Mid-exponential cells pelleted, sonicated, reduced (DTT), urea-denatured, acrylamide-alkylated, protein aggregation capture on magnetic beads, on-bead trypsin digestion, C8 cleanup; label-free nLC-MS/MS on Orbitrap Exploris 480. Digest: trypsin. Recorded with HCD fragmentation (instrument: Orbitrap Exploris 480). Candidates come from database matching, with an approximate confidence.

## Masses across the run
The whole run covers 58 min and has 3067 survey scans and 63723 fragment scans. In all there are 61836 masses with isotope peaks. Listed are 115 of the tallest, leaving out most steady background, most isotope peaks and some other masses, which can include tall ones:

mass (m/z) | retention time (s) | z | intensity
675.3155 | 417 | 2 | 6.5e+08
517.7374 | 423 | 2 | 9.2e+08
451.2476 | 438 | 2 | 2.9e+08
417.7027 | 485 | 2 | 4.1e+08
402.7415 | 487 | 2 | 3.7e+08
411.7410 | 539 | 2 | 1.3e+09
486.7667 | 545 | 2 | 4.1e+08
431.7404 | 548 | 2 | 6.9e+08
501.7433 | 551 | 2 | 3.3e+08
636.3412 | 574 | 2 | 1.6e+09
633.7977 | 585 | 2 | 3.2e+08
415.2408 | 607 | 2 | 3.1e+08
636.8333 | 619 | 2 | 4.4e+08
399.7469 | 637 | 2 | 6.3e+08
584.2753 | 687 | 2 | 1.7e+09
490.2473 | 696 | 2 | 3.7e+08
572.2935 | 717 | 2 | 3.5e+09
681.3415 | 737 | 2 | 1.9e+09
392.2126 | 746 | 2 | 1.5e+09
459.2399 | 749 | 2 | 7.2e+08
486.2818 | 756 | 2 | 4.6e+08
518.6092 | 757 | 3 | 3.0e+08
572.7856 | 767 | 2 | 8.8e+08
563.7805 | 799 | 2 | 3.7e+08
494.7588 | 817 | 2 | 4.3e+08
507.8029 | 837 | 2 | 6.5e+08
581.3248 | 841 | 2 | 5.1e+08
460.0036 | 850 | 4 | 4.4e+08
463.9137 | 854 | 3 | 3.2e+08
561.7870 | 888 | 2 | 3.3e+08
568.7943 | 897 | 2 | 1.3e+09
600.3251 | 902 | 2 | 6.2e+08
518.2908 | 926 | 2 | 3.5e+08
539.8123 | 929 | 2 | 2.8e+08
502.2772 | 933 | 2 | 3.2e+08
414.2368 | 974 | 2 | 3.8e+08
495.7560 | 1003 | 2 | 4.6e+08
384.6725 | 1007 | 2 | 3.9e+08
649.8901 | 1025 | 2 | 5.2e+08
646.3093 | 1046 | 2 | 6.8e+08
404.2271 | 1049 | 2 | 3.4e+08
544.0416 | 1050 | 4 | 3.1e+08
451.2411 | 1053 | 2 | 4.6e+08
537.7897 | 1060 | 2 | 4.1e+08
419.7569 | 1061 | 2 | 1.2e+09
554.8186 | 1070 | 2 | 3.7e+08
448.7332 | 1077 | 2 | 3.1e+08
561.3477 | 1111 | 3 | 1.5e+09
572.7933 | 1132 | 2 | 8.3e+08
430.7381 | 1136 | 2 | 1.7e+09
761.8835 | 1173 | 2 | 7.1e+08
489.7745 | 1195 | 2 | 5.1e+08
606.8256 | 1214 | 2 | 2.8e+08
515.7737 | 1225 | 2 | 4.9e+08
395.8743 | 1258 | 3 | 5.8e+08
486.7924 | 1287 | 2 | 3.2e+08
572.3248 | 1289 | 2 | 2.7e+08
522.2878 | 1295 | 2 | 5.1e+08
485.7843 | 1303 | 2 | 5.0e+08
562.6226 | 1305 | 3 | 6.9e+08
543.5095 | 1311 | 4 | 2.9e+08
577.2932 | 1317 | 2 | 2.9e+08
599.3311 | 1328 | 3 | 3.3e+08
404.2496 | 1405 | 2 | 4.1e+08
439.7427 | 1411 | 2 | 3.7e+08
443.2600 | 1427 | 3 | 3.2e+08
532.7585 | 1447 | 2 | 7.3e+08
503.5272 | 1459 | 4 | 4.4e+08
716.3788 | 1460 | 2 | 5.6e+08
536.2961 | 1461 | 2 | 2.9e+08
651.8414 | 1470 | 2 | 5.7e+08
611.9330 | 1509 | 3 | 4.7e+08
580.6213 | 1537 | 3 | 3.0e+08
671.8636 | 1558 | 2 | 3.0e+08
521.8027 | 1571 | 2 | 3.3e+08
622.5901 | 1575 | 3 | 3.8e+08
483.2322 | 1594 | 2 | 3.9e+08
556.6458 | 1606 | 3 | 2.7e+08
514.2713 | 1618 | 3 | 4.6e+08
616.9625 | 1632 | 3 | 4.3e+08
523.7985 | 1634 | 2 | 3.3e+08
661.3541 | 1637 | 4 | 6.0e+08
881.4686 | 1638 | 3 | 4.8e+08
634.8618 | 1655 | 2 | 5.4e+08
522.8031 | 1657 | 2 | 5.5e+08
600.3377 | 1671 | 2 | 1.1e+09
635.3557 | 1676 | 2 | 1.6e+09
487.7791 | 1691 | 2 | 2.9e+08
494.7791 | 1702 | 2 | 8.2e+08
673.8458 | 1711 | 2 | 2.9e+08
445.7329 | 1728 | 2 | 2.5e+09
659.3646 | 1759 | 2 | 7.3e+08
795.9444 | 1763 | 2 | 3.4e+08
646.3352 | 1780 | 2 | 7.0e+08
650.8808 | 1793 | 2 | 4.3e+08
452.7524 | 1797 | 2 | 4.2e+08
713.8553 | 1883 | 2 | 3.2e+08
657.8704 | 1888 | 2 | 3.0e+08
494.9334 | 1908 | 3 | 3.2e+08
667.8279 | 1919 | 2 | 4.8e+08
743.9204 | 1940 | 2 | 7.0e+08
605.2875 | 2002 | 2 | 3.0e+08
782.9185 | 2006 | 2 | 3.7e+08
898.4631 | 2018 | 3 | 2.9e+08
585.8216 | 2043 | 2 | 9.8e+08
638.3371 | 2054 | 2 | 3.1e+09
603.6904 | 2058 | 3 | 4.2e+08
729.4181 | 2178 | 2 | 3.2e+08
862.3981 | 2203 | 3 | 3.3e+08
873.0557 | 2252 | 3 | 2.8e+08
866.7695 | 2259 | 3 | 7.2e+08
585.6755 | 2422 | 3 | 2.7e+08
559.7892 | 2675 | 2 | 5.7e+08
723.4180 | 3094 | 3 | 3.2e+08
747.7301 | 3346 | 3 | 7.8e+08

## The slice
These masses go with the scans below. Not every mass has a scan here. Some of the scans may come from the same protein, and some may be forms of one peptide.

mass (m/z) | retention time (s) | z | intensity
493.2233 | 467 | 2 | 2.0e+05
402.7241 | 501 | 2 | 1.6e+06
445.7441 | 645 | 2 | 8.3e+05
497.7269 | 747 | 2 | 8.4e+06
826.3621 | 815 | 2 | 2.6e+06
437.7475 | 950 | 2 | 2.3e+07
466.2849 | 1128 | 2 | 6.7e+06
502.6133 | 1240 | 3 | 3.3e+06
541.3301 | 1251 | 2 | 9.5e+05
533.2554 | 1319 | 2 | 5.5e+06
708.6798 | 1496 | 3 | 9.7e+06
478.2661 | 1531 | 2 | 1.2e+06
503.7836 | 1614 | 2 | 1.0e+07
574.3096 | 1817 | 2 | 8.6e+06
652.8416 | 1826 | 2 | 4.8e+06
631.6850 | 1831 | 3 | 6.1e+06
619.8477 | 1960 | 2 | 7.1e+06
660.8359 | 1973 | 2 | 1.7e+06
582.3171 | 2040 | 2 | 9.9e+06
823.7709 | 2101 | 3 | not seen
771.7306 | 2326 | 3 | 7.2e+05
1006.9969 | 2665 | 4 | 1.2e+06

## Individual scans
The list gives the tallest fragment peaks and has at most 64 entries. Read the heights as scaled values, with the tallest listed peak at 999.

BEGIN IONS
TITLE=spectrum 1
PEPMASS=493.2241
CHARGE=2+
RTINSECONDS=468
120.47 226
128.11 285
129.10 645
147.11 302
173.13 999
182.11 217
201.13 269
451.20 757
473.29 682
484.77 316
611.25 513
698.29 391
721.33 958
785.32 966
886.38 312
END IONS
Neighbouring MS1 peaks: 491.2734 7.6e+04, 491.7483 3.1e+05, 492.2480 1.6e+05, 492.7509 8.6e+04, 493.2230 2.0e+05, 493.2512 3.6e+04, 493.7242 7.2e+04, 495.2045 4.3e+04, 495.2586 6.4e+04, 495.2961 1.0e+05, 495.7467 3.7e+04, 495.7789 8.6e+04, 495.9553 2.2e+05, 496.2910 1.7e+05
Fragment annotation: a2 at 173.13, y7 at 785.32, y7-CH4SO at 721.33, y1-H2O at 129.10, y5 at 611.25, y6 at 698.29, y8 at 886.38, y1 at 147.11, b2 at 201.13
Leading candidate: VTSSGM(+15.99)MEK
Assignment confidence: tentative, 50%
Other possibilities: VTSSGMM(+15.99)EK - tentative, 50%
Same sequence; the site is what is uncertain.
From: Aldehyde ferredoxin oxidoreductase (C3Y92_10990, A0A4P6I1Q1, Solidesulfovibrio carbinolicus)

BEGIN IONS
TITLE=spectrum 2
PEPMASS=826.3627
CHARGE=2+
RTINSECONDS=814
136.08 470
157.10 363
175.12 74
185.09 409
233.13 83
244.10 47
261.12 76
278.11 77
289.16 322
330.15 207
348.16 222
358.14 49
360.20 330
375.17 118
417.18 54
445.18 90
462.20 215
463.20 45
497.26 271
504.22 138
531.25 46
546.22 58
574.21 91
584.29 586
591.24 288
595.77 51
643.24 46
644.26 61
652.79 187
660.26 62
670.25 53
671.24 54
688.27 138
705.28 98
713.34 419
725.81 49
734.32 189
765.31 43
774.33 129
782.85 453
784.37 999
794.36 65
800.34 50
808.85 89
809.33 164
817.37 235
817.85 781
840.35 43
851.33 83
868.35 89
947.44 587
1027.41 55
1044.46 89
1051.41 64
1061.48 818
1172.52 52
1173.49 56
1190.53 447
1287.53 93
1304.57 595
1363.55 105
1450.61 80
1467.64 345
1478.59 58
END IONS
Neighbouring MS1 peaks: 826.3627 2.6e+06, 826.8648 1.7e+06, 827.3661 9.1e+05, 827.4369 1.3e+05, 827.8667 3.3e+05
Fragment annotation: y8 at 784.37, y10 at 1061.48, parent-NH3²⁺ at 817.85, y12 at 1304.57, y9 at 947.44, y6 at 584.29, imm. Y at 136.08, y14²⁺ at 782.85, y11 at 1190.53, y7 at 713.34, b2 at 185.09, a2 at 157.10, y13 at 1467.64, y4 at 360.20, y3 at 289.16, b5 at 591.24, y5 at 497.26, parent-H2O²⁺ at 817.37, b3 at 348.16, b4 at 462.20, b3-H2O at 330.15, y13²⁺ at 734.32, y12²⁺ at 652.79, int(PYNE) at 504.22, b6-NH3 at 688.27, y14-NH3²⁺ at 774.33, int(PYN) at 375.17, b12 at 1363.55, b6 at 705.28, y12-NH3 at 1287.53, b5-NH3 at 574.21, b4-NH3 at 445.18, y10-NH3 at 1044.46, b7 at 868.35, b7-NH3 at 851.33, int(PY-CO) at 233.13, y13-NH3 at 1450.61, int(YN) at 278.11, int(PY) at 261.12, y1 at 175.12, b9-NH3 at 1051.41, y11-NH3 at 1173.49, y11-H2O at 1172.52, y11²⁺ at 595.77, y13-NH3²⁺ at 725.81, int(NEN) at 358.14, int(NE) at 244.10, y10²⁺ at 531.25
Leading candidate: SPYNENYAESHAGGR
Assignment confidence: firm, 99%
From: Aldehyde ferredoxin oxidoreductase (C3Y92_10990, A0A4P6I1Q1, Solidesulfovibrio carbinolicus)

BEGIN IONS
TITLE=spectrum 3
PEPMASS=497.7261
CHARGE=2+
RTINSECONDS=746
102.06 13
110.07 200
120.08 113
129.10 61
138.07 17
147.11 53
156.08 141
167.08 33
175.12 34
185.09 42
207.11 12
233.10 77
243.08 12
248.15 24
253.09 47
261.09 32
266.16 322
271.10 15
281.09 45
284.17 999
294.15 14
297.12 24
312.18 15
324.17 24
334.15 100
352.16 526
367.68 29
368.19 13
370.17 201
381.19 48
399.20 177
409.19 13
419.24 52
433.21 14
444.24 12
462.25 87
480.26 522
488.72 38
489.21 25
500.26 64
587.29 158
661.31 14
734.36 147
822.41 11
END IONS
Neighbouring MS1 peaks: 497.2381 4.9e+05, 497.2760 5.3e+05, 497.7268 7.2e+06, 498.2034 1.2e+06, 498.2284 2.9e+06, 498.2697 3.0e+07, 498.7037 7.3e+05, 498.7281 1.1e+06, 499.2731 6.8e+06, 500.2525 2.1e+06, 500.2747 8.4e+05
Fragment annotation: imm. H at 110.07, y5 at 587.29, y6 at 734.36, imm. F at 120.08, a2 at 233.10, y4 at 500.26, parent-H2O²⁺ at 488.72, y1 at 175.12, b2 at 261.09, y6²⁺ at 367.68, parent-NH3²⁺ at 489.21, y2 at 312.18, y5²⁺ at 294.15, y7²⁺ at 433.21, a1 at 102.06, b2-H2O at 243.08
Leading candidate: EMFSTSHR
Assignment confidence: firm, 99%
From: Aldehyde ferredoxin oxidoreductase (C3Y92_10990, A0A4P6I1Q1, Solidesulfovibrio carbinolicus)

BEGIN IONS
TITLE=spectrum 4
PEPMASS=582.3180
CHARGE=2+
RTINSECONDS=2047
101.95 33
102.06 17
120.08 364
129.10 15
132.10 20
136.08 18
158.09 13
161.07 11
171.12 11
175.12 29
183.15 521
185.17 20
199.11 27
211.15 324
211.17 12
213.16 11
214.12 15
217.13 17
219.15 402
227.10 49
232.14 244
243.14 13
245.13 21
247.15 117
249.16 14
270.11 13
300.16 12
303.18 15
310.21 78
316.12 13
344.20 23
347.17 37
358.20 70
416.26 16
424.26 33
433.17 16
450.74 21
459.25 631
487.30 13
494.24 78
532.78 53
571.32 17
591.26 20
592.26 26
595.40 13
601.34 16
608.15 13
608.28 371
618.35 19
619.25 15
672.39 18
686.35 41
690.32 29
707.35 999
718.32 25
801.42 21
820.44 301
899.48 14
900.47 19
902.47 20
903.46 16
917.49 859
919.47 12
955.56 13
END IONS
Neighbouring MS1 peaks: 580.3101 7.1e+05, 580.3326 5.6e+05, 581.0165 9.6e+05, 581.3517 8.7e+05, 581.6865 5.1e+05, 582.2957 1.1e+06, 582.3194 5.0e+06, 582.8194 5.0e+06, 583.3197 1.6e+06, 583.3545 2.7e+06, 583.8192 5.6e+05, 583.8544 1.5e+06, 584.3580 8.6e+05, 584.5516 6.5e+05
Fragment annotation: y6 at 707.35, y8 at 917.49, y8²⁺ at 459.25, int(PI-CO) at 183.15, a2 at 219.15, y5 at 608.28, imm. F at 120.08, int(PI) at 211.15, y7 at 820.44, y2 at 232.14, b2 at 247.15, y4 at 494.24, int(PIV) at 310.21, y9²⁺ at 532.78, int(PIVNFD) at 686.35, y3 at 347.17, int(PIVN) at 424.26, y1 at 175.12, y6-NH3 at 690.32, b3 at 344.20, y8-NH3²⁺ at 450.74, int(FP) at 245.13, y5-NH3 at 591.26, int(IV-CO) at 185.17, y8-NH3 at 900.47, int(PIVNF) at 571.32, int(FP-CO) at 217.13, int(VN) at 214.12, y8-H2O at 899.48, y1-NH3 at 158.09, int(IV) at 213.16
Leading candidate: VFPIVNFDGR
Assignment confidence: firm, 99%
From: Methyltransferase type 11 domain-containing protein (C3Y92_20095, A0A4P6I635, Solidesulfovibrio carbinolicus)
Likely interfering peptide: GMDQAVAAVTEANALAGR [z=3] - y3 at 303.18, y4 at 416.26, y5 at 487.30, y6 at 601.34, y7 at 672.39

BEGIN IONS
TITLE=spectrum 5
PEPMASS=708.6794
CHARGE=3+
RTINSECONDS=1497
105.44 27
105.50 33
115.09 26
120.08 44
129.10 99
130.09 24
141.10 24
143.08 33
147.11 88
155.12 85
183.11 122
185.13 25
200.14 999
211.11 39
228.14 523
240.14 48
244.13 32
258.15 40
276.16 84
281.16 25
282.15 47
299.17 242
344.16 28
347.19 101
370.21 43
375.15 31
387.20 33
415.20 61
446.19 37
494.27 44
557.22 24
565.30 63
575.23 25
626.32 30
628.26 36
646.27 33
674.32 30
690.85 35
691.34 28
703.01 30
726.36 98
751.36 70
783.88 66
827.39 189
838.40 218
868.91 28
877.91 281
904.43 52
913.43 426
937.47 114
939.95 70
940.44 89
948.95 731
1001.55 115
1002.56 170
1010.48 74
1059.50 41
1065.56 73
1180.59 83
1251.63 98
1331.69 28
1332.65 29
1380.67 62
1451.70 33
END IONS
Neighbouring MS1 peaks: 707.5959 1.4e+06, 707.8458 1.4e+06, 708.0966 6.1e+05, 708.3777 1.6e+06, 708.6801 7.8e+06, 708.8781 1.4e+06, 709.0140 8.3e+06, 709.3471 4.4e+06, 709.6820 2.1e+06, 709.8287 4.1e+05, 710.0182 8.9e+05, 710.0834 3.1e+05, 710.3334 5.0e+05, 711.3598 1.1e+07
Fragment annotation: a2 at 200.14, y19²⁺ at 948.95, b2 at 228.14, y18²⁺ at 913.43, y17²⁺ at 877.91, b3 at 299.17, y8 at 838.40, y16²⁺ at 827.39, y9 at 937.47, y3 at 347.19, y1-H2O at 129.10, y14²⁺ at 726.36, y12 at 1251.63, y19-NH3²⁺ at 940.44, y1 at 147.11, y2 at 276.16, y11 at 1180.59, y10 at 1065.56, y7 at 751.36, y19-H2O²⁺ at 939.95, y15²⁺ at 783.88, y5 at 565.30, y13 at 1380.67, y18-H2O²⁺ at 904.43, b3-NH3 at 282.15, y4 at 494.27, imm. F at 120.08, b4 at 370.21, y2-H2O at 258.15, b2-NH3 at 211.11, int(AA) at 143.08, y14 at 1451.70, int(DK) at 244.13, int(ATSD) at 375.15, parent-NH3³⁺ at 703.01, y12²⁺ at 626.32, y17-H2O²⁺ at 868.91, int(AA-CO) at 115.09, int(LA) at 185.13, b3-H2O at 281.16, y1-NH3 at 130.09
Leading candidate: NLAATSDAEADKVSGEAFAEK
Assignment confidence: firm, 99%
From: Aldehyde ferredoxin oxidoreductase (C3Y92_10990, A0A4P6I1Q1, Solidesulfovibrio carbinolicus)

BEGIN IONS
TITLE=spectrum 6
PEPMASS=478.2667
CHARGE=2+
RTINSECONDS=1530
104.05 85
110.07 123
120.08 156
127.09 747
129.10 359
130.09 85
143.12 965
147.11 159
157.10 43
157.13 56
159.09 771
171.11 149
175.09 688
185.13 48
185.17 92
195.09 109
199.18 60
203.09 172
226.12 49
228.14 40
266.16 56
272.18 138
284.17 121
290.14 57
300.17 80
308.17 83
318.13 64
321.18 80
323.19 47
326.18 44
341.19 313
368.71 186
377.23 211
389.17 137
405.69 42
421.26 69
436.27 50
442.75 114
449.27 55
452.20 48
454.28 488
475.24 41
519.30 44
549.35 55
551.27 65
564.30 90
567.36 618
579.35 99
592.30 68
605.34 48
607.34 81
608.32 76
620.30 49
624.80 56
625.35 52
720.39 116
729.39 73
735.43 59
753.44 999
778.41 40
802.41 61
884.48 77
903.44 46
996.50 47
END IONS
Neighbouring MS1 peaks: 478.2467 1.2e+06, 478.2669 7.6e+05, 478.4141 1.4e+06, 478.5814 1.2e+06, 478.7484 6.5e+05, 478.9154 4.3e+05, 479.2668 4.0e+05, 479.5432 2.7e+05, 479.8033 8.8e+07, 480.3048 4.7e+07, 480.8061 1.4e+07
Fragment annotation: y6 at 753.44, int(IG-CO) at 143.12, imm. W at 159.09, a2 at 175.09, y5 at 567.36, y4 at 454.28, y1-H2O at 129.10, y3 at 341.19, y6²⁺ at 377.23, y6-NH3²⁺ at 368.71, b2 at 203.09, y1 at 147.11, int(IG) at 171.11, int(WL-CO) at 272.18, b3 at 389.17, imm. H at 110.07, y2 at 284.17, y7²⁺ at 442.75, int(GH) at 195.09, y1-NH3 at 130.09, imm. M at 104.05, int(IGH) at 308.17, int(WL) at 300.17, y7 at 884.48, int(LIGH) at 421.26, int(MW) at 318.13, int(MW-CO) at 290.14, y2-H2O at 266.16, y4-H2O at 436.27, y3-H2O at 323.19
Leading candidate: AMWLIGHK
Assignment confidence: firm, 99%
From: Aldehyde ferredoxin oxidoreductase (C3Y92_10990, A0A4P6I1Q1, Solidesulfovibrio carbinolicus)

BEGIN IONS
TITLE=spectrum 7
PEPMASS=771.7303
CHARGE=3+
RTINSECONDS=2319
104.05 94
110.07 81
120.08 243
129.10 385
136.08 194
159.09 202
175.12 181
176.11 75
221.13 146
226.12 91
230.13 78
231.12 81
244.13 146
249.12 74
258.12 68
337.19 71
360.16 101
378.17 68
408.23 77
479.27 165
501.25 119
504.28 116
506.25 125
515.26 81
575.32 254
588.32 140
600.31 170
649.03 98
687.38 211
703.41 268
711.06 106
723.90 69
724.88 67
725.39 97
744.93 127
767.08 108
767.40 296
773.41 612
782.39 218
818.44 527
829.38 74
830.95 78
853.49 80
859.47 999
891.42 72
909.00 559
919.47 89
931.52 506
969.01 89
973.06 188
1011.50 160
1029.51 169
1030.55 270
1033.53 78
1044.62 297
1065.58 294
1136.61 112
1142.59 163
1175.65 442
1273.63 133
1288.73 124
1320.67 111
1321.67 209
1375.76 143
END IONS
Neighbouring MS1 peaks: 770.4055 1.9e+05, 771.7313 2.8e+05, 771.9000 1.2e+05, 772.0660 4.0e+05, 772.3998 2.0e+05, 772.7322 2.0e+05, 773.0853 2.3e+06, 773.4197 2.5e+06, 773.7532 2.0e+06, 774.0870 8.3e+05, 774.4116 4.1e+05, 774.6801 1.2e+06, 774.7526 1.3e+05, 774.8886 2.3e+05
Fragment annotation: imm. F at 120.08, y6 at 782.39, imm. W at 159.09, imm. Y at 136.08, y1 at 175.12, a2 at 221.13, y12 at 1320.67, b3-H2O at 360.16, y13²⁺ isotope at 725.39, imm. M at 104.05, b2-H2O at 231.12, b2 at 249.12, b3 at 378.17, y13²⁺ at 724.88
Leading candidate: FTEVTTWKGPVDAVYMEALR
Assignment confidence: good, 90%
From: Aldehyde ferredoxin oxidoreductase (C3Y92_10990, A0A4P6I1Q1, Solidesulfovibrio carbinolicus)

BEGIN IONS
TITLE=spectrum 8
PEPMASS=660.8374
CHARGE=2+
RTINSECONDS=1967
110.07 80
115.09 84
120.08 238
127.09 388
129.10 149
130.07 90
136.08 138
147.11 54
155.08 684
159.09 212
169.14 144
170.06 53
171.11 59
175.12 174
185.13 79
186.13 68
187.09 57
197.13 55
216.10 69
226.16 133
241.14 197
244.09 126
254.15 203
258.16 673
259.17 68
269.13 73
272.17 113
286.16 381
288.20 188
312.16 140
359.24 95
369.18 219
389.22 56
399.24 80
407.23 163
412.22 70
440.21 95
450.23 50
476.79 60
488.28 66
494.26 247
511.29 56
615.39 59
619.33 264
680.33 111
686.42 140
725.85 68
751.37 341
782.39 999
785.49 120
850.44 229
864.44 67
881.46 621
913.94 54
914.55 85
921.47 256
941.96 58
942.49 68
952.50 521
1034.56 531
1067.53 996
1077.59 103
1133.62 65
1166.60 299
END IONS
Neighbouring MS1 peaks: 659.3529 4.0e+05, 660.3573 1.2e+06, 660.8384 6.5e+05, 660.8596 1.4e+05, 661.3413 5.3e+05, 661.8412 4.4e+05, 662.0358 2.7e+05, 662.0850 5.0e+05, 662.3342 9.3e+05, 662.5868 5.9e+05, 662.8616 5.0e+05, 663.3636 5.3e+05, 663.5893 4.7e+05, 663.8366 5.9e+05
Fragment annotation: y6 at 782.39, y9 at 1067.53, b2 at 155.08, y7 at 881.46, y8 at 952.50, a2 at 127.09, y10 at 1166.60, y5 at 619.33, b4 at 369.18, b3 at 254.15, y2 at 288.20, y1 at 175.12, int(PV-CO) at 169.14, int(PVD) at 312.16, imm. Y at 136.08, a3 at 226.16, b5 at 440.21, y3 at 359.24, int(AL) at 185.13, a5 at 412.22, y7-NH3 at 864.44, y4 at 488.28, int(AV) at 171.11, int(PV) at 197.13
Leading candidate: GPVDAVYMEALR
Assignment confidence: firm, 99%
From: Aldehyde ferredoxin oxidoreductase (C3Y92_10990, A0A4P6I1Q1, Solidesulfovibrio carbinolicus)
Likely interfering peptide: WVLAVAADSPYK [z=2] - y1 at 147.11, b2 at 286.16, b3 at 399.24, y3 at 407.23, y4 at 494.26, y6 at 680.33, y7 at 751.37, y9 at 921.47, y10 at 1034.56, y11 at 1133.62

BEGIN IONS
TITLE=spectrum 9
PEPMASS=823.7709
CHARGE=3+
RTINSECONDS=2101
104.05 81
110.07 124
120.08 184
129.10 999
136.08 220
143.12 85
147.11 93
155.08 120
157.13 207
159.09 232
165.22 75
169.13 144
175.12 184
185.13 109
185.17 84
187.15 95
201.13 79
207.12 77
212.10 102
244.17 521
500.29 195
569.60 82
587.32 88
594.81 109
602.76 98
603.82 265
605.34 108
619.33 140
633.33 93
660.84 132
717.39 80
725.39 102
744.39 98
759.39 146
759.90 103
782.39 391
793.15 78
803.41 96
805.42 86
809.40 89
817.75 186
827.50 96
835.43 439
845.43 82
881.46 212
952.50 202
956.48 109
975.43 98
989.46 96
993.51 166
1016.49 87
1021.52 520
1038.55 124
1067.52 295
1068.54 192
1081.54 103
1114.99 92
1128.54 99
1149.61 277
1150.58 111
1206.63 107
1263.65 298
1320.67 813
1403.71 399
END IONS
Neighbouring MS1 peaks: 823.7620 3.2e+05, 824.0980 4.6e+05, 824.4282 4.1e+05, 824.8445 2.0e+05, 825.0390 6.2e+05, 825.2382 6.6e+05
Against scan 7, the neutral mass is about 156.12 Da heavier. Recurring here: scan 7's y1, y6 and y12.
Fragment annotation: y12 at 1320.67, b8 at 1021.52, b7 at 835.43, y6 at 782.39, y11 at 1263.65, y9 at 1067.52, b9 at 1149.61, b10²⁺ at 603.82, imm. W at 159.09, imm. Y at 136.08, y7 at 881.46, int(AL-CO) at 157.13, y8 at 952.50, parent-H2O³⁺ at 817.75, imm. F at 120.08, y1 at 175.12, a8 at 993.51, b13²⁺ at 759.39, y5 at 619.33, y12²⁺ at 660.84, int(GP) at 155.08, b10-H2O²⁺ at 594.81, int(AL) at 185.13, a5 at 605.34, b10 at 1206.63, b5 at 633.33, y14-NH3²⁺ at 809.40, imm. M at 104.05, int(VT) at 201.13
Leading candidate: RFTEVTTWKGPVDAVYMEALR
Assignment confidence: good, 90%
From: Aldehyde ferredoxin oxidoreductase (C3Y92_10990, A0A4P6I1Q1, Solidesulfovibrio carbinolicus)

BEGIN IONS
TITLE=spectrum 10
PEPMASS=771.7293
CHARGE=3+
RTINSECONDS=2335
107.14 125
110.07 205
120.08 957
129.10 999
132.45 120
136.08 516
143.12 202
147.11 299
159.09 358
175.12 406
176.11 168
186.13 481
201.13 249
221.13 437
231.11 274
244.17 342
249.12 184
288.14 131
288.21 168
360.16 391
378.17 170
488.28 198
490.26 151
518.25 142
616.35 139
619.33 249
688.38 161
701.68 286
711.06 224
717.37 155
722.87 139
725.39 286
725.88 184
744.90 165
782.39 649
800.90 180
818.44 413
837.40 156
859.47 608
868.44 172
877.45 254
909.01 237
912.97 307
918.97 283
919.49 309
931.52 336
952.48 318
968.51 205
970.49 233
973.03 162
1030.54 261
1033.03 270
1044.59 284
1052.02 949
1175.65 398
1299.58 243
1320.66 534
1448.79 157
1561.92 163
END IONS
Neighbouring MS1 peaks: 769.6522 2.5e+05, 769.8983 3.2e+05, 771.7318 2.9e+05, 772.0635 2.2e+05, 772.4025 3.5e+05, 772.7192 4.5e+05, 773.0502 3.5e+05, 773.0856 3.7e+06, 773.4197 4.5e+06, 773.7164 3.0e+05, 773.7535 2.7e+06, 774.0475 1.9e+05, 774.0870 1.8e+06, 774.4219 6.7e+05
Same precursor as scan 7 and at about the same time. Recurring here: that scan's b2, b3, y1, y6 and y12.
Fragment annotation: imm. F at 120.08, y6 at 782.39, y12 at 1320.66, imm. Y at 136.08, a2 at 221.13, y1 at 175.12, b3-H2O at 360.16, imm. W at 159.09, y8 at 952.48, y16²⁺ at 918.97, b2-H2O at 231.11, y18²⁺ at 1033.03, y5 at 619.33, y17²⁺ at 968.51, y4 at 488.28, b2 at 249.12, y15²⁺ at 868.44, b3 at 378.17, y2 at 288.21
Leading candidate: FTEVTTWKGPVDAVYMEALR
Assignment confidence: firm, 99%
From: Aldehyde ferredoxin oxidoreductase (C3Y92_10990, A0A4P6I1Q1, Solidesulfovibrio carbinolicus)

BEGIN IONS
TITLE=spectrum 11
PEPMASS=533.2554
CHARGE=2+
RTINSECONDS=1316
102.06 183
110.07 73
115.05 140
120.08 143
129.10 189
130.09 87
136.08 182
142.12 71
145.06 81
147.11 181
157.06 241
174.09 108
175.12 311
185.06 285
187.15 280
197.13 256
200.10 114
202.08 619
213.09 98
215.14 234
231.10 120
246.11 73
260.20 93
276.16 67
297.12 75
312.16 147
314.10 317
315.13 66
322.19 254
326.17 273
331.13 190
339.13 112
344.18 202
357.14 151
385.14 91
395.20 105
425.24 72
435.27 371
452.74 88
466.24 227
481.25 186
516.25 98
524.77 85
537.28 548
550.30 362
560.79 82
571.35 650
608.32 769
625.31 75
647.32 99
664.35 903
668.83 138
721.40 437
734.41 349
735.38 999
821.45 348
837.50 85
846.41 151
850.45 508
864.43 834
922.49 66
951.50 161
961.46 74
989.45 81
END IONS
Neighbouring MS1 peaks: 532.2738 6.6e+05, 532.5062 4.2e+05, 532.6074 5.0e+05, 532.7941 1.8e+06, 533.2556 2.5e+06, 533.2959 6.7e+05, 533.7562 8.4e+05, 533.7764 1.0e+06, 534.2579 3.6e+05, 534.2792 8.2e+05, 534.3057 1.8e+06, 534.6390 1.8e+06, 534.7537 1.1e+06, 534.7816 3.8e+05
Fragment annotation: y6 at 735.38, y5 at 664.35, y7 at 864.43, b2 at 202.08, y3 at 435.27, y4 at 550.30, b3-NH3 at 314.10, y1 at 175.12, b2-NH3 at 185.06, y2 at 322.19, b3 at 331.13, imm. E at 102.06, y7-H2O at 846.41, imm. F at 120.08, a2 at 174.09, y5-NH3 at 647.32, b4-NH3 at 385.14, int(NEA-H2O) at 297.12, int(NEA) at 315.13
Leading candidate: SNEANDLFR
Assignment confidence: firm, 99%
From: Aldehyde ferredoxin oxidoreductase (C3Y92_10990, A0A4P6I1Q1, Solidesulfovibrio carbinolicus)

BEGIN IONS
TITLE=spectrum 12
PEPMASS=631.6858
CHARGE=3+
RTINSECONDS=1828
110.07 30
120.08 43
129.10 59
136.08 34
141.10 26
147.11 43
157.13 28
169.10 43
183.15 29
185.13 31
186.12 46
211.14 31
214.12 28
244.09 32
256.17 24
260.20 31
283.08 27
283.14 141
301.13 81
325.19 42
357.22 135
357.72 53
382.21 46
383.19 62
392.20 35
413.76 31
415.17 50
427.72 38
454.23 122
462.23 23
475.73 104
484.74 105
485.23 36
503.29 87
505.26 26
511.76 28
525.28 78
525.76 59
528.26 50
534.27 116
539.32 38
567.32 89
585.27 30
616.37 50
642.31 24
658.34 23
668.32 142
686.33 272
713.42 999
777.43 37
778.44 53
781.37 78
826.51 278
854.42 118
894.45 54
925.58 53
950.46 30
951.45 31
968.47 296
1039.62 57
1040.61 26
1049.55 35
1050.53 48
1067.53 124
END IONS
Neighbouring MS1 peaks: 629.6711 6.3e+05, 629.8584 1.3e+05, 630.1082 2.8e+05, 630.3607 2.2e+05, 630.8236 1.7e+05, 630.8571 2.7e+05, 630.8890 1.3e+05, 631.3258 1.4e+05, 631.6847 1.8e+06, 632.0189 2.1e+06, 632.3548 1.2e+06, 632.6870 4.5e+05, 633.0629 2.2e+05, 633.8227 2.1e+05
Fragment annotation: y6 at 713.42, b9 at 968.47, y7 at 826.51, b6 at 686.33, b6-H2O at 668.32, int(PAN) at 283.14, y6²⁺ at 357.22, b10 at 1067.53, int(PLNE) at 454.23, b8 at 854.42, b10²⁺ at 534.27, b9²⁺ at 484.74, b9-H2O²⁺ at 475.73, int(PLNEL) at 567.32, y4 at 503.29, b2 at 301.13, b7-H2O²⁺ at 383.19, y1-H2O at 129.10, b10-NH3²⁺ at 525.76, y9 at 1039.62, y8 at 925.58, b3 at 415.17, b4 at 528.26, y5 at 616.37, int(NV-CO) at 186.12, int(PANV) at 382.21, int(PA) at 169.10, y1 at 147.11, int(PLN) at 325.19, b8²⁺ at 427.72, b7²⁺ at 392.20, imm. Y at 136.08, int(NE) at 244.09, y7²⁺ at 413.76, y2 at 260.20, int(LP) at 211.14, b5 at 585.27, imm. H at 110.07, b9-H2O at 950.46, int(LP-CO) at 183.15, int(NV) at 214.12, int(PA-CO) at 141.10, a6 at 658.34
Leading candidate: YHNLGTPANVLPLNELK
Assignment confidence: firm, 99%
From: Aldehyde ferredoxin oxidoreductase (C3Y92_10990, A0A4P6I1Q1, Solidesulfovibrio carbinolicus)

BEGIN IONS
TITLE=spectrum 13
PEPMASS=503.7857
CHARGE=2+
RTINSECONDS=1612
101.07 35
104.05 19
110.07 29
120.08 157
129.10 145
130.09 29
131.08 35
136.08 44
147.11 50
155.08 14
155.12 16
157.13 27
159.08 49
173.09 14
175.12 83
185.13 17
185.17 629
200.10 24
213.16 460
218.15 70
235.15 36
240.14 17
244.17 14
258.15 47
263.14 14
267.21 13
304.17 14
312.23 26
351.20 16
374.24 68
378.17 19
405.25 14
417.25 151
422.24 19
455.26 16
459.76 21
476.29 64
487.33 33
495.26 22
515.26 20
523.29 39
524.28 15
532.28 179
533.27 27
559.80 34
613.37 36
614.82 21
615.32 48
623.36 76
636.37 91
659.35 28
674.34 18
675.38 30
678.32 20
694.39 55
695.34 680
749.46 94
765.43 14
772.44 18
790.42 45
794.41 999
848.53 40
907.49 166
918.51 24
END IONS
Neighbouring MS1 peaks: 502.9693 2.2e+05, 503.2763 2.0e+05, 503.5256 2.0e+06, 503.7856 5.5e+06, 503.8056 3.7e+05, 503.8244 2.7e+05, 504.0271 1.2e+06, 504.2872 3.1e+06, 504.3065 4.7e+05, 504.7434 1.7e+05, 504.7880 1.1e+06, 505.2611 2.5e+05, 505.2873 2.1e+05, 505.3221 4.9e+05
Fragment annotation: y6 at 794.41, y5 at 695.34, a2 at 185.17, b2 at 213.16, y4 at 532.28, y7 at 907.49, y3 at 417.25, y1 at 175.12, imm. Y at 136.08, int(VY-CO) at 235.15, b3 at 312.23, y5-NH3 at 678.32, int(VYD) at 378.17, y2 at 304.17, int(VY) at 263.14
Leading candidate: VLVYDLER
Assignment confidence: firm, 99%
From: Aldehyde ferredoxin oxidoreductase (C3Y92_10990, A0A4P6I1Q1, Solidesulfovibrio carbinolicus)
Likely interfering peptide: KYLAFAAQAEKDGMIGVAK [z=4] - y1 at 147.11, y2 at 218.15, y4 at 374.24, b3 at 405.25, b4 at 476.29, y5 at 487.33, b5 at 623.36, y7 at 675.38, b6 at 694.39, b7 at 765.43, y8 at 790.42, y9 at 918.51

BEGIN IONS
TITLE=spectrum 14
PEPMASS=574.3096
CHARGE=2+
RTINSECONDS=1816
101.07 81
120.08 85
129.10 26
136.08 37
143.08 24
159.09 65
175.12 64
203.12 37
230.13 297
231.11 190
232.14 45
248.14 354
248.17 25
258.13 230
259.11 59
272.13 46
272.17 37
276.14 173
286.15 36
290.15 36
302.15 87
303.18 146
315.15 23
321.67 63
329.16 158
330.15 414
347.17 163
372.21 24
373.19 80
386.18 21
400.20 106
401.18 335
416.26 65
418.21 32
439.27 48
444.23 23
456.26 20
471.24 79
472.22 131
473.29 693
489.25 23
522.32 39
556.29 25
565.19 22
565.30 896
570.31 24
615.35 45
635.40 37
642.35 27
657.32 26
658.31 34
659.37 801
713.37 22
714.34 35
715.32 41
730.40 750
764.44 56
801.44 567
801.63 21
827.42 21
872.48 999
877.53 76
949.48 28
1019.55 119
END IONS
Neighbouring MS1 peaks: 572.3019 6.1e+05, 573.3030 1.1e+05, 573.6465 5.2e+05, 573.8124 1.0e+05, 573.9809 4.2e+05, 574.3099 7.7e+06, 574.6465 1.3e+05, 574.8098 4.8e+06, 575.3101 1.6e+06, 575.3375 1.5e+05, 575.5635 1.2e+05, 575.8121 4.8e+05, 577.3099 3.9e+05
Fragment annotation: y9 at 872.48, parent-H2O²⁺ at 565.30, y6 at 659.37, y7 at 730.40, y5 at 473.29, y8 at 801.44, b3-NH3 at 330.15, a2 at 248.14, b4-NH3 at 401.18, b2-H2O at 258.13, b2 at 276.14, b3 at 347.17, b3-H2O at 329.16, y3 at 303.18, b5-NH3 at 472.22, y10 at 1019.55, b4-H2O at 400.20, imm. F at 120.08, a1 at 101.07, b5-H2O at 471.24, imm. W at 159.09, y4 at 416.26, y1 at 175.12, y6-NH3²⁺ at 321.67, b2-NH3 at 259.11, y2 at 232.14, b7-NH3 at 715.32, y3-NH3 at 286.15, int(FAA) at 290.15, b7-H2O at 714.34, b4 at 418.21, b6-H2O at 657.32, int(AA) at 143.08, int(AWG) at 315.15, b5 at 489.25, int(AAWG) at 386.18, b8-H2O at 827.42, y5-NH3 at 456.26
Leading candidate: QFAAAWGIAGR
Assignment confidence: firm, 99%
From: Methyltransferase type 11 domain-containing protein (C3Y92_20095, A0A4P6I635, Solidesulfovibrio carbinolicus)
Likely interfering peptide: DGVLELHLPR [z=2] - b3 at 272.13, y2 at 272.17, y4 at 522.32, y5 at 635.40, y6 at 764.44, y7 at 877.53

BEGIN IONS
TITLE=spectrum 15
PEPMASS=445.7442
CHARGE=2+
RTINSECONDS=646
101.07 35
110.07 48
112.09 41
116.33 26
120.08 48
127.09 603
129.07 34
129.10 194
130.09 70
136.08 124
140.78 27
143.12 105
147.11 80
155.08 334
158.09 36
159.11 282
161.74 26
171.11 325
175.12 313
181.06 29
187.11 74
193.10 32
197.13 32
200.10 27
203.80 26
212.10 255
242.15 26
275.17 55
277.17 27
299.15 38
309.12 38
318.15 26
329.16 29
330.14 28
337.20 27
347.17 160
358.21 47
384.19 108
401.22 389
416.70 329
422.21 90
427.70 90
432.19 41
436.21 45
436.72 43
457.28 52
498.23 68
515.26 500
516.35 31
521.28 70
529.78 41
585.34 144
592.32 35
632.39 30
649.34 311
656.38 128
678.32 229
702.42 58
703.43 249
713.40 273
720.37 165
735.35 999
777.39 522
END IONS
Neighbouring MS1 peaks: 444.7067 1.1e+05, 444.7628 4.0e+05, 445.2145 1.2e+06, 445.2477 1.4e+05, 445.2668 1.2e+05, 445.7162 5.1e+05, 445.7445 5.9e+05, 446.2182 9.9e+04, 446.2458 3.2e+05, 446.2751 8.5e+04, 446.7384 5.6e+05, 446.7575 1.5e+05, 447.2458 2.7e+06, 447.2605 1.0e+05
Fragment annotation: y9 at 777.39, b2 at 171.11, y7 at 649.34, y9-CH4SO at 713.40, y1-H2O at 129.10, y8 at 720.37, y7-CH4SO at 585.34, y8-CH4SO at 656.38, a2 at 143.12, y4 at 422.21, y1 at 147.11, y1-NH3 at 130.09, y5 at 521.28, y3 at 275.17, y5-CH4SO at 457.28, y4-CH4SO at 358.21, y6 at 592.32, int(AGA) at 200.10, b3 at 242.15
Leading candidate: LGAGAVM(+15.99)GAK
Assignment confidence: firm, 99%
From: Aldehyde ferredoxin oxidoreductase (C3Y92_10990, A0A4P6I1Q1, Solidesulfovibrio carbinolicus)
Likely interfering peptide: GPGYNPER [z=2] - b2 at 155.08, y1 at 175.12, b3 at 212.10, y3 at 401.22, y4 at 515.26, y5 at 678.32, y6 at 735.35

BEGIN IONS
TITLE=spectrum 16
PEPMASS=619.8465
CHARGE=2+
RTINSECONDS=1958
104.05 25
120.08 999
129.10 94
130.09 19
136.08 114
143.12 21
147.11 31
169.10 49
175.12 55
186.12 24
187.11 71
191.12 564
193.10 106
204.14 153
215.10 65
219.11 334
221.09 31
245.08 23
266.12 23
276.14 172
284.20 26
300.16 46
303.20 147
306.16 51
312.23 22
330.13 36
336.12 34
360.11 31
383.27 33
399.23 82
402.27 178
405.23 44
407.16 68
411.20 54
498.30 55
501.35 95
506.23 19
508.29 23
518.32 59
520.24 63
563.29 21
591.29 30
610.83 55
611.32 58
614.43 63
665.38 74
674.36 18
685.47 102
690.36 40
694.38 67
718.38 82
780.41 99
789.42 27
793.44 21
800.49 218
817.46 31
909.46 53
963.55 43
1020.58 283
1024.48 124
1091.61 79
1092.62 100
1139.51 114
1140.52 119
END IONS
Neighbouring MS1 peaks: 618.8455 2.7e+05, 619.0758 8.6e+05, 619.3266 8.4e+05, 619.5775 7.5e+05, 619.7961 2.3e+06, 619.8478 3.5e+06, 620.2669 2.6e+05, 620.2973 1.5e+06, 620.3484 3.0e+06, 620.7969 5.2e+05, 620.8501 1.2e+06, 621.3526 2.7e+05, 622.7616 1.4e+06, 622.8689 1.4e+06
Fragment annotation: imm. F at 120.08, a2 at 191.12, b2 at 219.11, y10 at 1020.58, y8 at 800.49, y4 at 402.27, b3 at 276.14, y2 at 204.14, y3 at 303.20, imm. Y at 136.08, int(GY-CO) at 193.10, y7 at 685.47, y11 isotope at 1092.62, y5 at 501.35, y1-H2O at 129.10, int(DALV) at 399.23, y11 at 1091.61, y2-NH3 at 187.11, int(AGYD) at 407.16, y6 at 614.43, int(DAL) at 300.16, y9 at 963.55, int(GYD) at 336.12, int(ALVV) at 383.27, y1 at 147.11, int(GY) at 221.09, int(ALV) at 284.20, y2-H2O at 186.12, int(LVV) at 312.23, y1-NH3 at 130.09
Leading candidate: FAGYDALVVVGK
Assignment confidence: firm, 99%
From: Aldehyde ferredoxin oxidoreductase (C3Y92_10990, A0A4P6I1Q1, Solidesulfovibrio carbinolicus)
Likely interfering peptide: VDDEDFLVMR [z=2] - y1 at 175.12, b2 at 215.10, y2 at 306.16, b3 at 330.13, y3 at 405.23, y5 at 665.38, y6 at 780.41, y7 at 909.46, y8 at 1024.48, y9 at 1139.51

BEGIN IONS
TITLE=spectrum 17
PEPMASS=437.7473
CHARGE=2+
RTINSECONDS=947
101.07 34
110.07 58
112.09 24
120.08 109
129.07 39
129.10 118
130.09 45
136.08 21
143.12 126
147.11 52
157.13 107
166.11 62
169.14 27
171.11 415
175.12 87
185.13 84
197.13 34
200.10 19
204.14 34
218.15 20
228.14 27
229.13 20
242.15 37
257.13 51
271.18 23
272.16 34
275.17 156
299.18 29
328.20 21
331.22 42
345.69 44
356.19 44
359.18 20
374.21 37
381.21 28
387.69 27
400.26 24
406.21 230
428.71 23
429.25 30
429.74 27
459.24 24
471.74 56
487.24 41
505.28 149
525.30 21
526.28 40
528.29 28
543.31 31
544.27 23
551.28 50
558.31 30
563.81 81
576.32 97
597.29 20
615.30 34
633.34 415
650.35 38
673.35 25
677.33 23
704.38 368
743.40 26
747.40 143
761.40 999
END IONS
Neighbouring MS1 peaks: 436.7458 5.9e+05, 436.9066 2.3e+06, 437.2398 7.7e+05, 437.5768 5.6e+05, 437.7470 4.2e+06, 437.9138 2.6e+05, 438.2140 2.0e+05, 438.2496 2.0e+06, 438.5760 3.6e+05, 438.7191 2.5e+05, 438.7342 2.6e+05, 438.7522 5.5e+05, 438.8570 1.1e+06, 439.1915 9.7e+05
Against scan 15, the neutral mass is about 15.99 Da lighter. The peaks in common include scan 15's b2, b3, y1 and y3. Moved by the same mass: that scan's y4 to 406.21, y5 to 505.28, y6 to 576.32, y7 to 633.34, y8 to 704.38.
Fragment annotation: y9 at 761.40, y7 at 633.34, b2 at 171.11, y8 at 704.38, y4 at 406.21, y3 at 275.17, y5 at 505.28, a2 at 143.12, y1-H2O at 129.10, y6 at 576.32, y1 at 147.11, int(GAGA) at 257.13, y1-NH3 at 130.09, int(GA) at 129.07, b3 at 242.15, int(GA-CO) at 101.07, b4 at 299.18, int(GAV) at 228.14, int(GAVM) at 359.18, y2 at 218.15, int(AGA) at 200.10
Leading candidate: LGAGAVMGAK
Assignment confidence: firm, 99%
From: Aldehyde ferredoxin oxidoreductase (C3Y92_10990, A0A4P6I1Q1, Solidesulfovibrio carbinolicus)

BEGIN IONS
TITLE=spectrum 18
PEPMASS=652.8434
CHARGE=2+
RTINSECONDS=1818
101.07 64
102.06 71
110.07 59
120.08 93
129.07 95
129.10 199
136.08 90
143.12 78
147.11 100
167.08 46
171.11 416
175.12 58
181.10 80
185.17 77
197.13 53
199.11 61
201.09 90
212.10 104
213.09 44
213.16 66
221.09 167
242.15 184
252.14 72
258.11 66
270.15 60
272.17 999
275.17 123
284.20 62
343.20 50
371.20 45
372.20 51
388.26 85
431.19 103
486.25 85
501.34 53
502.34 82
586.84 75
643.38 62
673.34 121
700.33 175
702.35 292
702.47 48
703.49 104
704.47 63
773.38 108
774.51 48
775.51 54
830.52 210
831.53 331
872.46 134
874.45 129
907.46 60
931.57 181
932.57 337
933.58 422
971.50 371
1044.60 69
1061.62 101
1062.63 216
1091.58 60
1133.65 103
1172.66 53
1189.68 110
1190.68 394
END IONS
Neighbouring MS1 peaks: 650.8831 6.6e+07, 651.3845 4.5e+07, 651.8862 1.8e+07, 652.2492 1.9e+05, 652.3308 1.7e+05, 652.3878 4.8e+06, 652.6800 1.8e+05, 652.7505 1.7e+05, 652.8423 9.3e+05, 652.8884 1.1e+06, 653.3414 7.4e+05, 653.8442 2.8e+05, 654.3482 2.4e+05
Fragment annotation: y2 at 272.17, y9 at 971.50, b2 at 221.09, y8 at 874.45, imm. F at 120.08, imm. Y at 136.08, y9²⁺ at 486.25, int(PTA-H2O) at 252.14, int(PTA) at 270.15, y1 at 175.12
Leading candidate: YGLPTAPAFDPR
Assignment confidence: firm, 99%
From: Aldehyde ferredoxin oxidoreductase (C3Y92_10990, A0A4P6I1Q1, Solidesulfovibrio carbinolicus)

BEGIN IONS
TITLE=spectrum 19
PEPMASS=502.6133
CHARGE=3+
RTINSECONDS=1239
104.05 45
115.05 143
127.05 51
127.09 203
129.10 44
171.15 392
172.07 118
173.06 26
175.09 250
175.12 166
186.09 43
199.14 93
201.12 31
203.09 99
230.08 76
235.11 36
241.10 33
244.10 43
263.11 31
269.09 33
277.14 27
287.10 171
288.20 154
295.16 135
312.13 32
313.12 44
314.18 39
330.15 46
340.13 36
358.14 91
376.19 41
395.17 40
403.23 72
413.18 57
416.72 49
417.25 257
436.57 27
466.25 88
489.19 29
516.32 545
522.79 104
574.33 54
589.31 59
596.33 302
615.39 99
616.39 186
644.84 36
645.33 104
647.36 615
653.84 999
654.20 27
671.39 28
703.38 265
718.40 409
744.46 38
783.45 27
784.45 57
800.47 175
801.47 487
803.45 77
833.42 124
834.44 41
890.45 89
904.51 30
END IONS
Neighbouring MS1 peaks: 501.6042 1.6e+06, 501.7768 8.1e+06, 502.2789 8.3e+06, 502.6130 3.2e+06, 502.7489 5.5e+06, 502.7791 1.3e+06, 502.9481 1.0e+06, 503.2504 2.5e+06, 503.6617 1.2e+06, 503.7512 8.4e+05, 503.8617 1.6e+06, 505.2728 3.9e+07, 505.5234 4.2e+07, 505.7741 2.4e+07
Fragment annotation: y10²⁺ at 653.84, a2 at 171.15, y9²⁺ at 596.33, y11²⁺ at 703.38, y1 at 175.12, y4²⁺ at 295.16, y8²⁺ at 522.79, y10-NH3²⁺ at 645.33, b2 at 199.14, y7²⁺ at 466.25, y4 at 589.31, b5 at 574.33, y6²⁺ at 416.72, int(DFL) at 376.19, b3 at 314.18, y10-H2O²⁺ at 644.84
Leading candidate: VVDFLVKDERER isolated at M+1
Assignment confidence: firm, 99%
From: Aldehyde ferredoxin oxidoreductase (C3Y92_10990, A0A4P6I1Q1, Solidesulfovibrio carbinolicus)

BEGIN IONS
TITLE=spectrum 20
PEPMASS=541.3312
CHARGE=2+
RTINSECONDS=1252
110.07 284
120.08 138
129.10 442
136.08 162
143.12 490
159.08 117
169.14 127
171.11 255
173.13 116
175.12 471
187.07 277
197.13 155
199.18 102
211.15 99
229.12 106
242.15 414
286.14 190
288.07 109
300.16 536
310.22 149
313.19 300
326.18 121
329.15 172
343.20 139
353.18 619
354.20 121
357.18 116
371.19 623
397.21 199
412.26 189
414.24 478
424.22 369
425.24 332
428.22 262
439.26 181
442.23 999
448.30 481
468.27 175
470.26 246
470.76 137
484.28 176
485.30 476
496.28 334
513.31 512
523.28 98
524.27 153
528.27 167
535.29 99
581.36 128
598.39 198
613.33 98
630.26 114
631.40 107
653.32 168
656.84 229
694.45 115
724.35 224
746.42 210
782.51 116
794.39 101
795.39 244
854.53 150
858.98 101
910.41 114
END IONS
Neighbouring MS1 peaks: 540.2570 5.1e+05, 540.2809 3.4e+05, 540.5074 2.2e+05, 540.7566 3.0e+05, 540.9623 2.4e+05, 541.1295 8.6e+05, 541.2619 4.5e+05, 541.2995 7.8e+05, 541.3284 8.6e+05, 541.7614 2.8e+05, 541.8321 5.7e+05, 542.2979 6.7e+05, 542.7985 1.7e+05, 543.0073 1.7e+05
Fragment annotation: b4 at 371.19, b4-H2O at 353.18, b3 at 300.16, y8²⁺ at 448.30, y4 at 485.30, y1 at 175.12, b2 at 187.07, y5 at 598.39, b5 at 484.28, y4-NH3 at 468.27, a4 at 343.20, y5-NH3 at 581.36, a2 at 159.08, y7 at 782.51, y6-NH3 at 694.45
Leading candidate: GELAILPGRR
Assignment confidence: firm, 99%
From: Aldehyde ferredoxin oxidoreductase (C3Y92_10990, A0A4P6I1Q1, Solidesulfovibrio carbinolicus)

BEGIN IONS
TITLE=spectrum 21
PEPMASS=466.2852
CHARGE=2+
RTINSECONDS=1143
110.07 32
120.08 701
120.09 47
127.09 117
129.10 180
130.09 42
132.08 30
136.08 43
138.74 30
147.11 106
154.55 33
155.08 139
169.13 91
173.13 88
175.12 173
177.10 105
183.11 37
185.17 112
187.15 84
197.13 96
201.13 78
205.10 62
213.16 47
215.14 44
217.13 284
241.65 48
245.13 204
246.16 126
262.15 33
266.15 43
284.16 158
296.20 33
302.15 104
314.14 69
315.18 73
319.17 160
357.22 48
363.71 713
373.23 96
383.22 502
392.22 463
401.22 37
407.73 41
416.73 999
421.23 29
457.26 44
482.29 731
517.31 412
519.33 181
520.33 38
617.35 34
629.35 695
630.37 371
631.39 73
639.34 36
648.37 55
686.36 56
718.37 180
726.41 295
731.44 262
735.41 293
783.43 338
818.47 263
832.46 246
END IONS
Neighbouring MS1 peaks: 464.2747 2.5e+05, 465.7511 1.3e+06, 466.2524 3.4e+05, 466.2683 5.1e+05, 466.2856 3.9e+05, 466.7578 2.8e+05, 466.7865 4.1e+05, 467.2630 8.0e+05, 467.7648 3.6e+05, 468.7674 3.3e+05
Fragment annotation: y5 at 517.31, y8 at 818.47, y7 at 731.44, y1 at 175.12, y3 at 319.17, b3-H2O at 284.16, a2 at 173.13, b2 at 201.13, y7-H2O²⁺ at 357.22, b2-H2O at 183.11, y2 at 262.15
Leading candidate: LSTLVVGSR
Assignment confidence: firm, 98%
From: Aldehyde ferredoxin oxidoreductase (C3Y92_10990, A0A4P6I1Q1, Solidesulfovibrio carbinolicus)
Likely interfering peptide: FGPFVHAR [z=2] - b2 at 205.10, y2 at 246.16, b3 at 302.15, y3 at 383.22, y4 at 482.29, y5 at 629.35, y6 at 726.41, y7 at 783.43

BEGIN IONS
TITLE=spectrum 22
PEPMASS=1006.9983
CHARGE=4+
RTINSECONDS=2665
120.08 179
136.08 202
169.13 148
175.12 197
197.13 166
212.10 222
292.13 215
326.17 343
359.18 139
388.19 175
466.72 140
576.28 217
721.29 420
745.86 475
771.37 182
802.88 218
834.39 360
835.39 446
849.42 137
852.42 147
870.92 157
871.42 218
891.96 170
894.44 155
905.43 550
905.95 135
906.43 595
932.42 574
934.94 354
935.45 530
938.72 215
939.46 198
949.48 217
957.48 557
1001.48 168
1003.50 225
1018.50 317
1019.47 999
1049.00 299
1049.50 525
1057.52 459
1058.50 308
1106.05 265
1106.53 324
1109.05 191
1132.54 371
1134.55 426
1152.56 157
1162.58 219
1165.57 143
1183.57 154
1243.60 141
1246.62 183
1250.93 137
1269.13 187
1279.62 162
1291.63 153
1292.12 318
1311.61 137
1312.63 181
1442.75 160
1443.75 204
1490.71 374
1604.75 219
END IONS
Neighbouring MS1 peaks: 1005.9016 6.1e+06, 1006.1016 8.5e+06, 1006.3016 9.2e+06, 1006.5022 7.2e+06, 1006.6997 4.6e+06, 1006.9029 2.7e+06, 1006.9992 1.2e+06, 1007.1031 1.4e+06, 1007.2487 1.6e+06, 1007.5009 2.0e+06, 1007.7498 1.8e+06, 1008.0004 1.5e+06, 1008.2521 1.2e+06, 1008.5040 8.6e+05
Fragment annotation: b16²⁺ at 906.43, y8 at 905.43, b17²⁺ isotope at 935.45, b14²⁺ at 835.39, y6 at 721.29, y7 at 834.39, b17²⁺ at 934.94, int(PVE) at 326.17, y9 at 1018.50, b19²⁺ at 1049.00, b15²⁺ isotope at 871.42, y13 isotope at 1443.75, imm. Y at 136.08, y1 at 175.12, y11 at 1246.62, imm. F at 120.08, y9-NH3 at 1001.48, y13 at 1442.75, b15²⁺ at 870.92, b22²⁺ at 1183.57, b24²⁺ at 1291.63, b10-NH3 at 1165.57, int(PNF) at 359.18, b11 at 1311.61
Leading candidate: FAIHQVAYDHEPNFAAGPMLGVTDPVEVLAINDMADR isolated at M+1
Assignment confidence: good, 90%
From: Aldehyde ferredoxin oxidoreductase (C3Y92_10990, A0A4P6I1Q1, Solidesulfovibrio carbinolicus)

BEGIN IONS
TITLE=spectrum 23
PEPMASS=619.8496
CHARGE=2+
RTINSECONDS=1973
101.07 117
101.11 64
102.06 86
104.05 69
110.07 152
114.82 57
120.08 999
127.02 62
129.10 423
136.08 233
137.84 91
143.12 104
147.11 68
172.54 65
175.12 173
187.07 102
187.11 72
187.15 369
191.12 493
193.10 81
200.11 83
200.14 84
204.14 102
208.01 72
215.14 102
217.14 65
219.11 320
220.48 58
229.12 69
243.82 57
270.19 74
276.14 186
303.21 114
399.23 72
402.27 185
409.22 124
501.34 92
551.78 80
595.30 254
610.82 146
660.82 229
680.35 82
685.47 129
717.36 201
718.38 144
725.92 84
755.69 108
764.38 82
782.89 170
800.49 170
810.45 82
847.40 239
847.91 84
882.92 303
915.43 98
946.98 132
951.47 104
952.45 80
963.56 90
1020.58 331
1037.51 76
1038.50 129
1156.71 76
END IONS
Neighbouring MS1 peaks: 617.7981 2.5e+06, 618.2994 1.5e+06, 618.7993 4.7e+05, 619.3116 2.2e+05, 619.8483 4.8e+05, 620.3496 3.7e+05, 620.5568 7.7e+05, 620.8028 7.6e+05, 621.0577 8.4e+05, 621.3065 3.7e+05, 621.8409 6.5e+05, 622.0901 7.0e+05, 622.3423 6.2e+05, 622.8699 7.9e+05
Same precursor as scan 16 and at about the same time. The peaks in common include scan 16's y2, y3, y4, y5, y7, y8, y9 and y10.
Fragment annotation: imm. F at 120.08, a2 at 191.12, y1-H2O at 129.10, y10 at 1020.58, b2 at 219.11, imm. Y at 136.08, b3 at 276.14, y4 at 402.27, y8 at 800.49, y7 at 685.47, y3 at 303.21, y2 at 204.14, y5 at 501.34, y9 at 963.56, y2-NH3 at 187.11, int(DALV) at 399.23, y1 at 147.11, imm. K at 101.11
Leading candidate: FAGYDALVVVGK
Assignment confidence: firm, 99%
From: Aldehyde ferredoxin oxidoreductase (C3Y92_10990, A0A4P6I1Q1, Solidesulfovibrio carbinolicus)

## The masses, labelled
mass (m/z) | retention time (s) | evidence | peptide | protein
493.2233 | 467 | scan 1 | VTSSGM(+15.99)MEK (site uncertain) | Aldehyde ferredoxin oxidoreductase (A0A4P6I1Q1)
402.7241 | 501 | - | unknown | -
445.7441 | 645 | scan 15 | LGAGAVM(+15.99)GAK | Aldehyde ferredoxin oxidoreductase (A0A4P6I1Q1)
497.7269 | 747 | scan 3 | EMFSTSHR | Aldehyde ferredoxin oxidoreductase (A0A4P6I1Q1)
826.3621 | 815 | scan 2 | SPYNENYAESHAGGR | Aldehyde ferredoxin oxidoreductase (A0A4P6I1Q1)
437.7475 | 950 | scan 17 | LGAGAVMGAK | Aldehyde ferredoxin oxidoreductase (A0A4P6I1Q1)
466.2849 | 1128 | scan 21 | LSTLVVGSR | Aldehyde ferredoxin oxidoreductase (A0A4P6I1Q1)
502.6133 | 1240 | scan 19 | VVDFLVKDERER isolated at M+1 | Aldehyde ferredoxin oxidoreductase (A0A4P6I1Q1)
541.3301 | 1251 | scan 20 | GELAILPGRR | Aldehyde ferredoxin oxidoreductase (A0A4P6I1Q1)
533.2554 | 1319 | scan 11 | SNEANDLFR | Aldehyde ferredoxin oxidoreductase (A0A4P6I1Q1)
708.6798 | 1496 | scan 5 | NLAATSDAEADKVSGEAFAEK | Aldehyde ferredoxin oxidoreductase (A0A4P6I1Q1)
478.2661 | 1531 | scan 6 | AMWLIGHK | Aldehyde ferredoxin oxidoreductase (A0A4P6I1Q1)
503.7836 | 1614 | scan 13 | VLVYDLER | Aldehyde ferredoxin oxidoreductase (A0A4P6I1Q1)
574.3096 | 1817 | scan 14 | QFAAAWGIAGR | Methyltransferase type 11 domain-containing protein (A0A4P6I635)
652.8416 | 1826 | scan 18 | YGLPTAPAFDPR | Aldehyde ferredoxin oxidoreductase (A0A4P6I1Q1)
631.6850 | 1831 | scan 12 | YHNLGTPANVLPLNELK | Aldehyde ferredoxin oxidoreductase (A0A4P6I1Q1)
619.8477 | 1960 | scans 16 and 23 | FAGYDALVVVGK | Aldehyde ferredoxin oxidoreductase (A0A4P6I1Q1)
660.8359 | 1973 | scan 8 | GPVDAVYMEALR | Aldehyde ferredoxin oxidoreductase (A0A4P6I1Q1)
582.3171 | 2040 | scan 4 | VFPIVNFDGR | Methyltransferase type 11 domain-containing protein (A0A4P6I635)
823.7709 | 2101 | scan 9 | RFTEVTTWKGPVDAVYMEALR | Aldehyde ferredoxin oxidoreductase (A0A4P6I1Q1)
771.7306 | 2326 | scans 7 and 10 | FTEVTTWKGPVDAVYMEALR | Aldehyde ferredoxin oxidoreductase (A0A4P6I1Q1)
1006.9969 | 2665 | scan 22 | FAIHQVAYDHEPNFAAGPMLGVTDPVEVLAINDMADR isolated at M+1 | Aldehyde ferredoxin oxidoreductase (A0A4P6I1Q1)

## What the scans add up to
- Scans 1, 2, 3, 5, 6, 7, 8, 9, 10, 11, 12, 13, 15, 16, 17, 18, 19, 20, 21, 22 and 23: 18 peptides of Aldehyde ferredoxin oxidoreductase (C3Y92_10990, A0A4P6I1Q1, Solidesulfovibrio carbinolicus). These scans cover residues 2-18, 21-30, 46-57, 83-97, 104-115, 119-127, 189-198, 230-255, 261-281, 304-348, 392-399, 472-483 and 550-570 of its 594 residues.
- Scans 4 and 14: 2 peptides of Methyltransferase type 11 domain-containing protein (C3Y92_20095, A0A4P6I635, Solidesulfovibrio carbinolicus). These scans cover residues 65-74 and 160-170 of its 259 residues.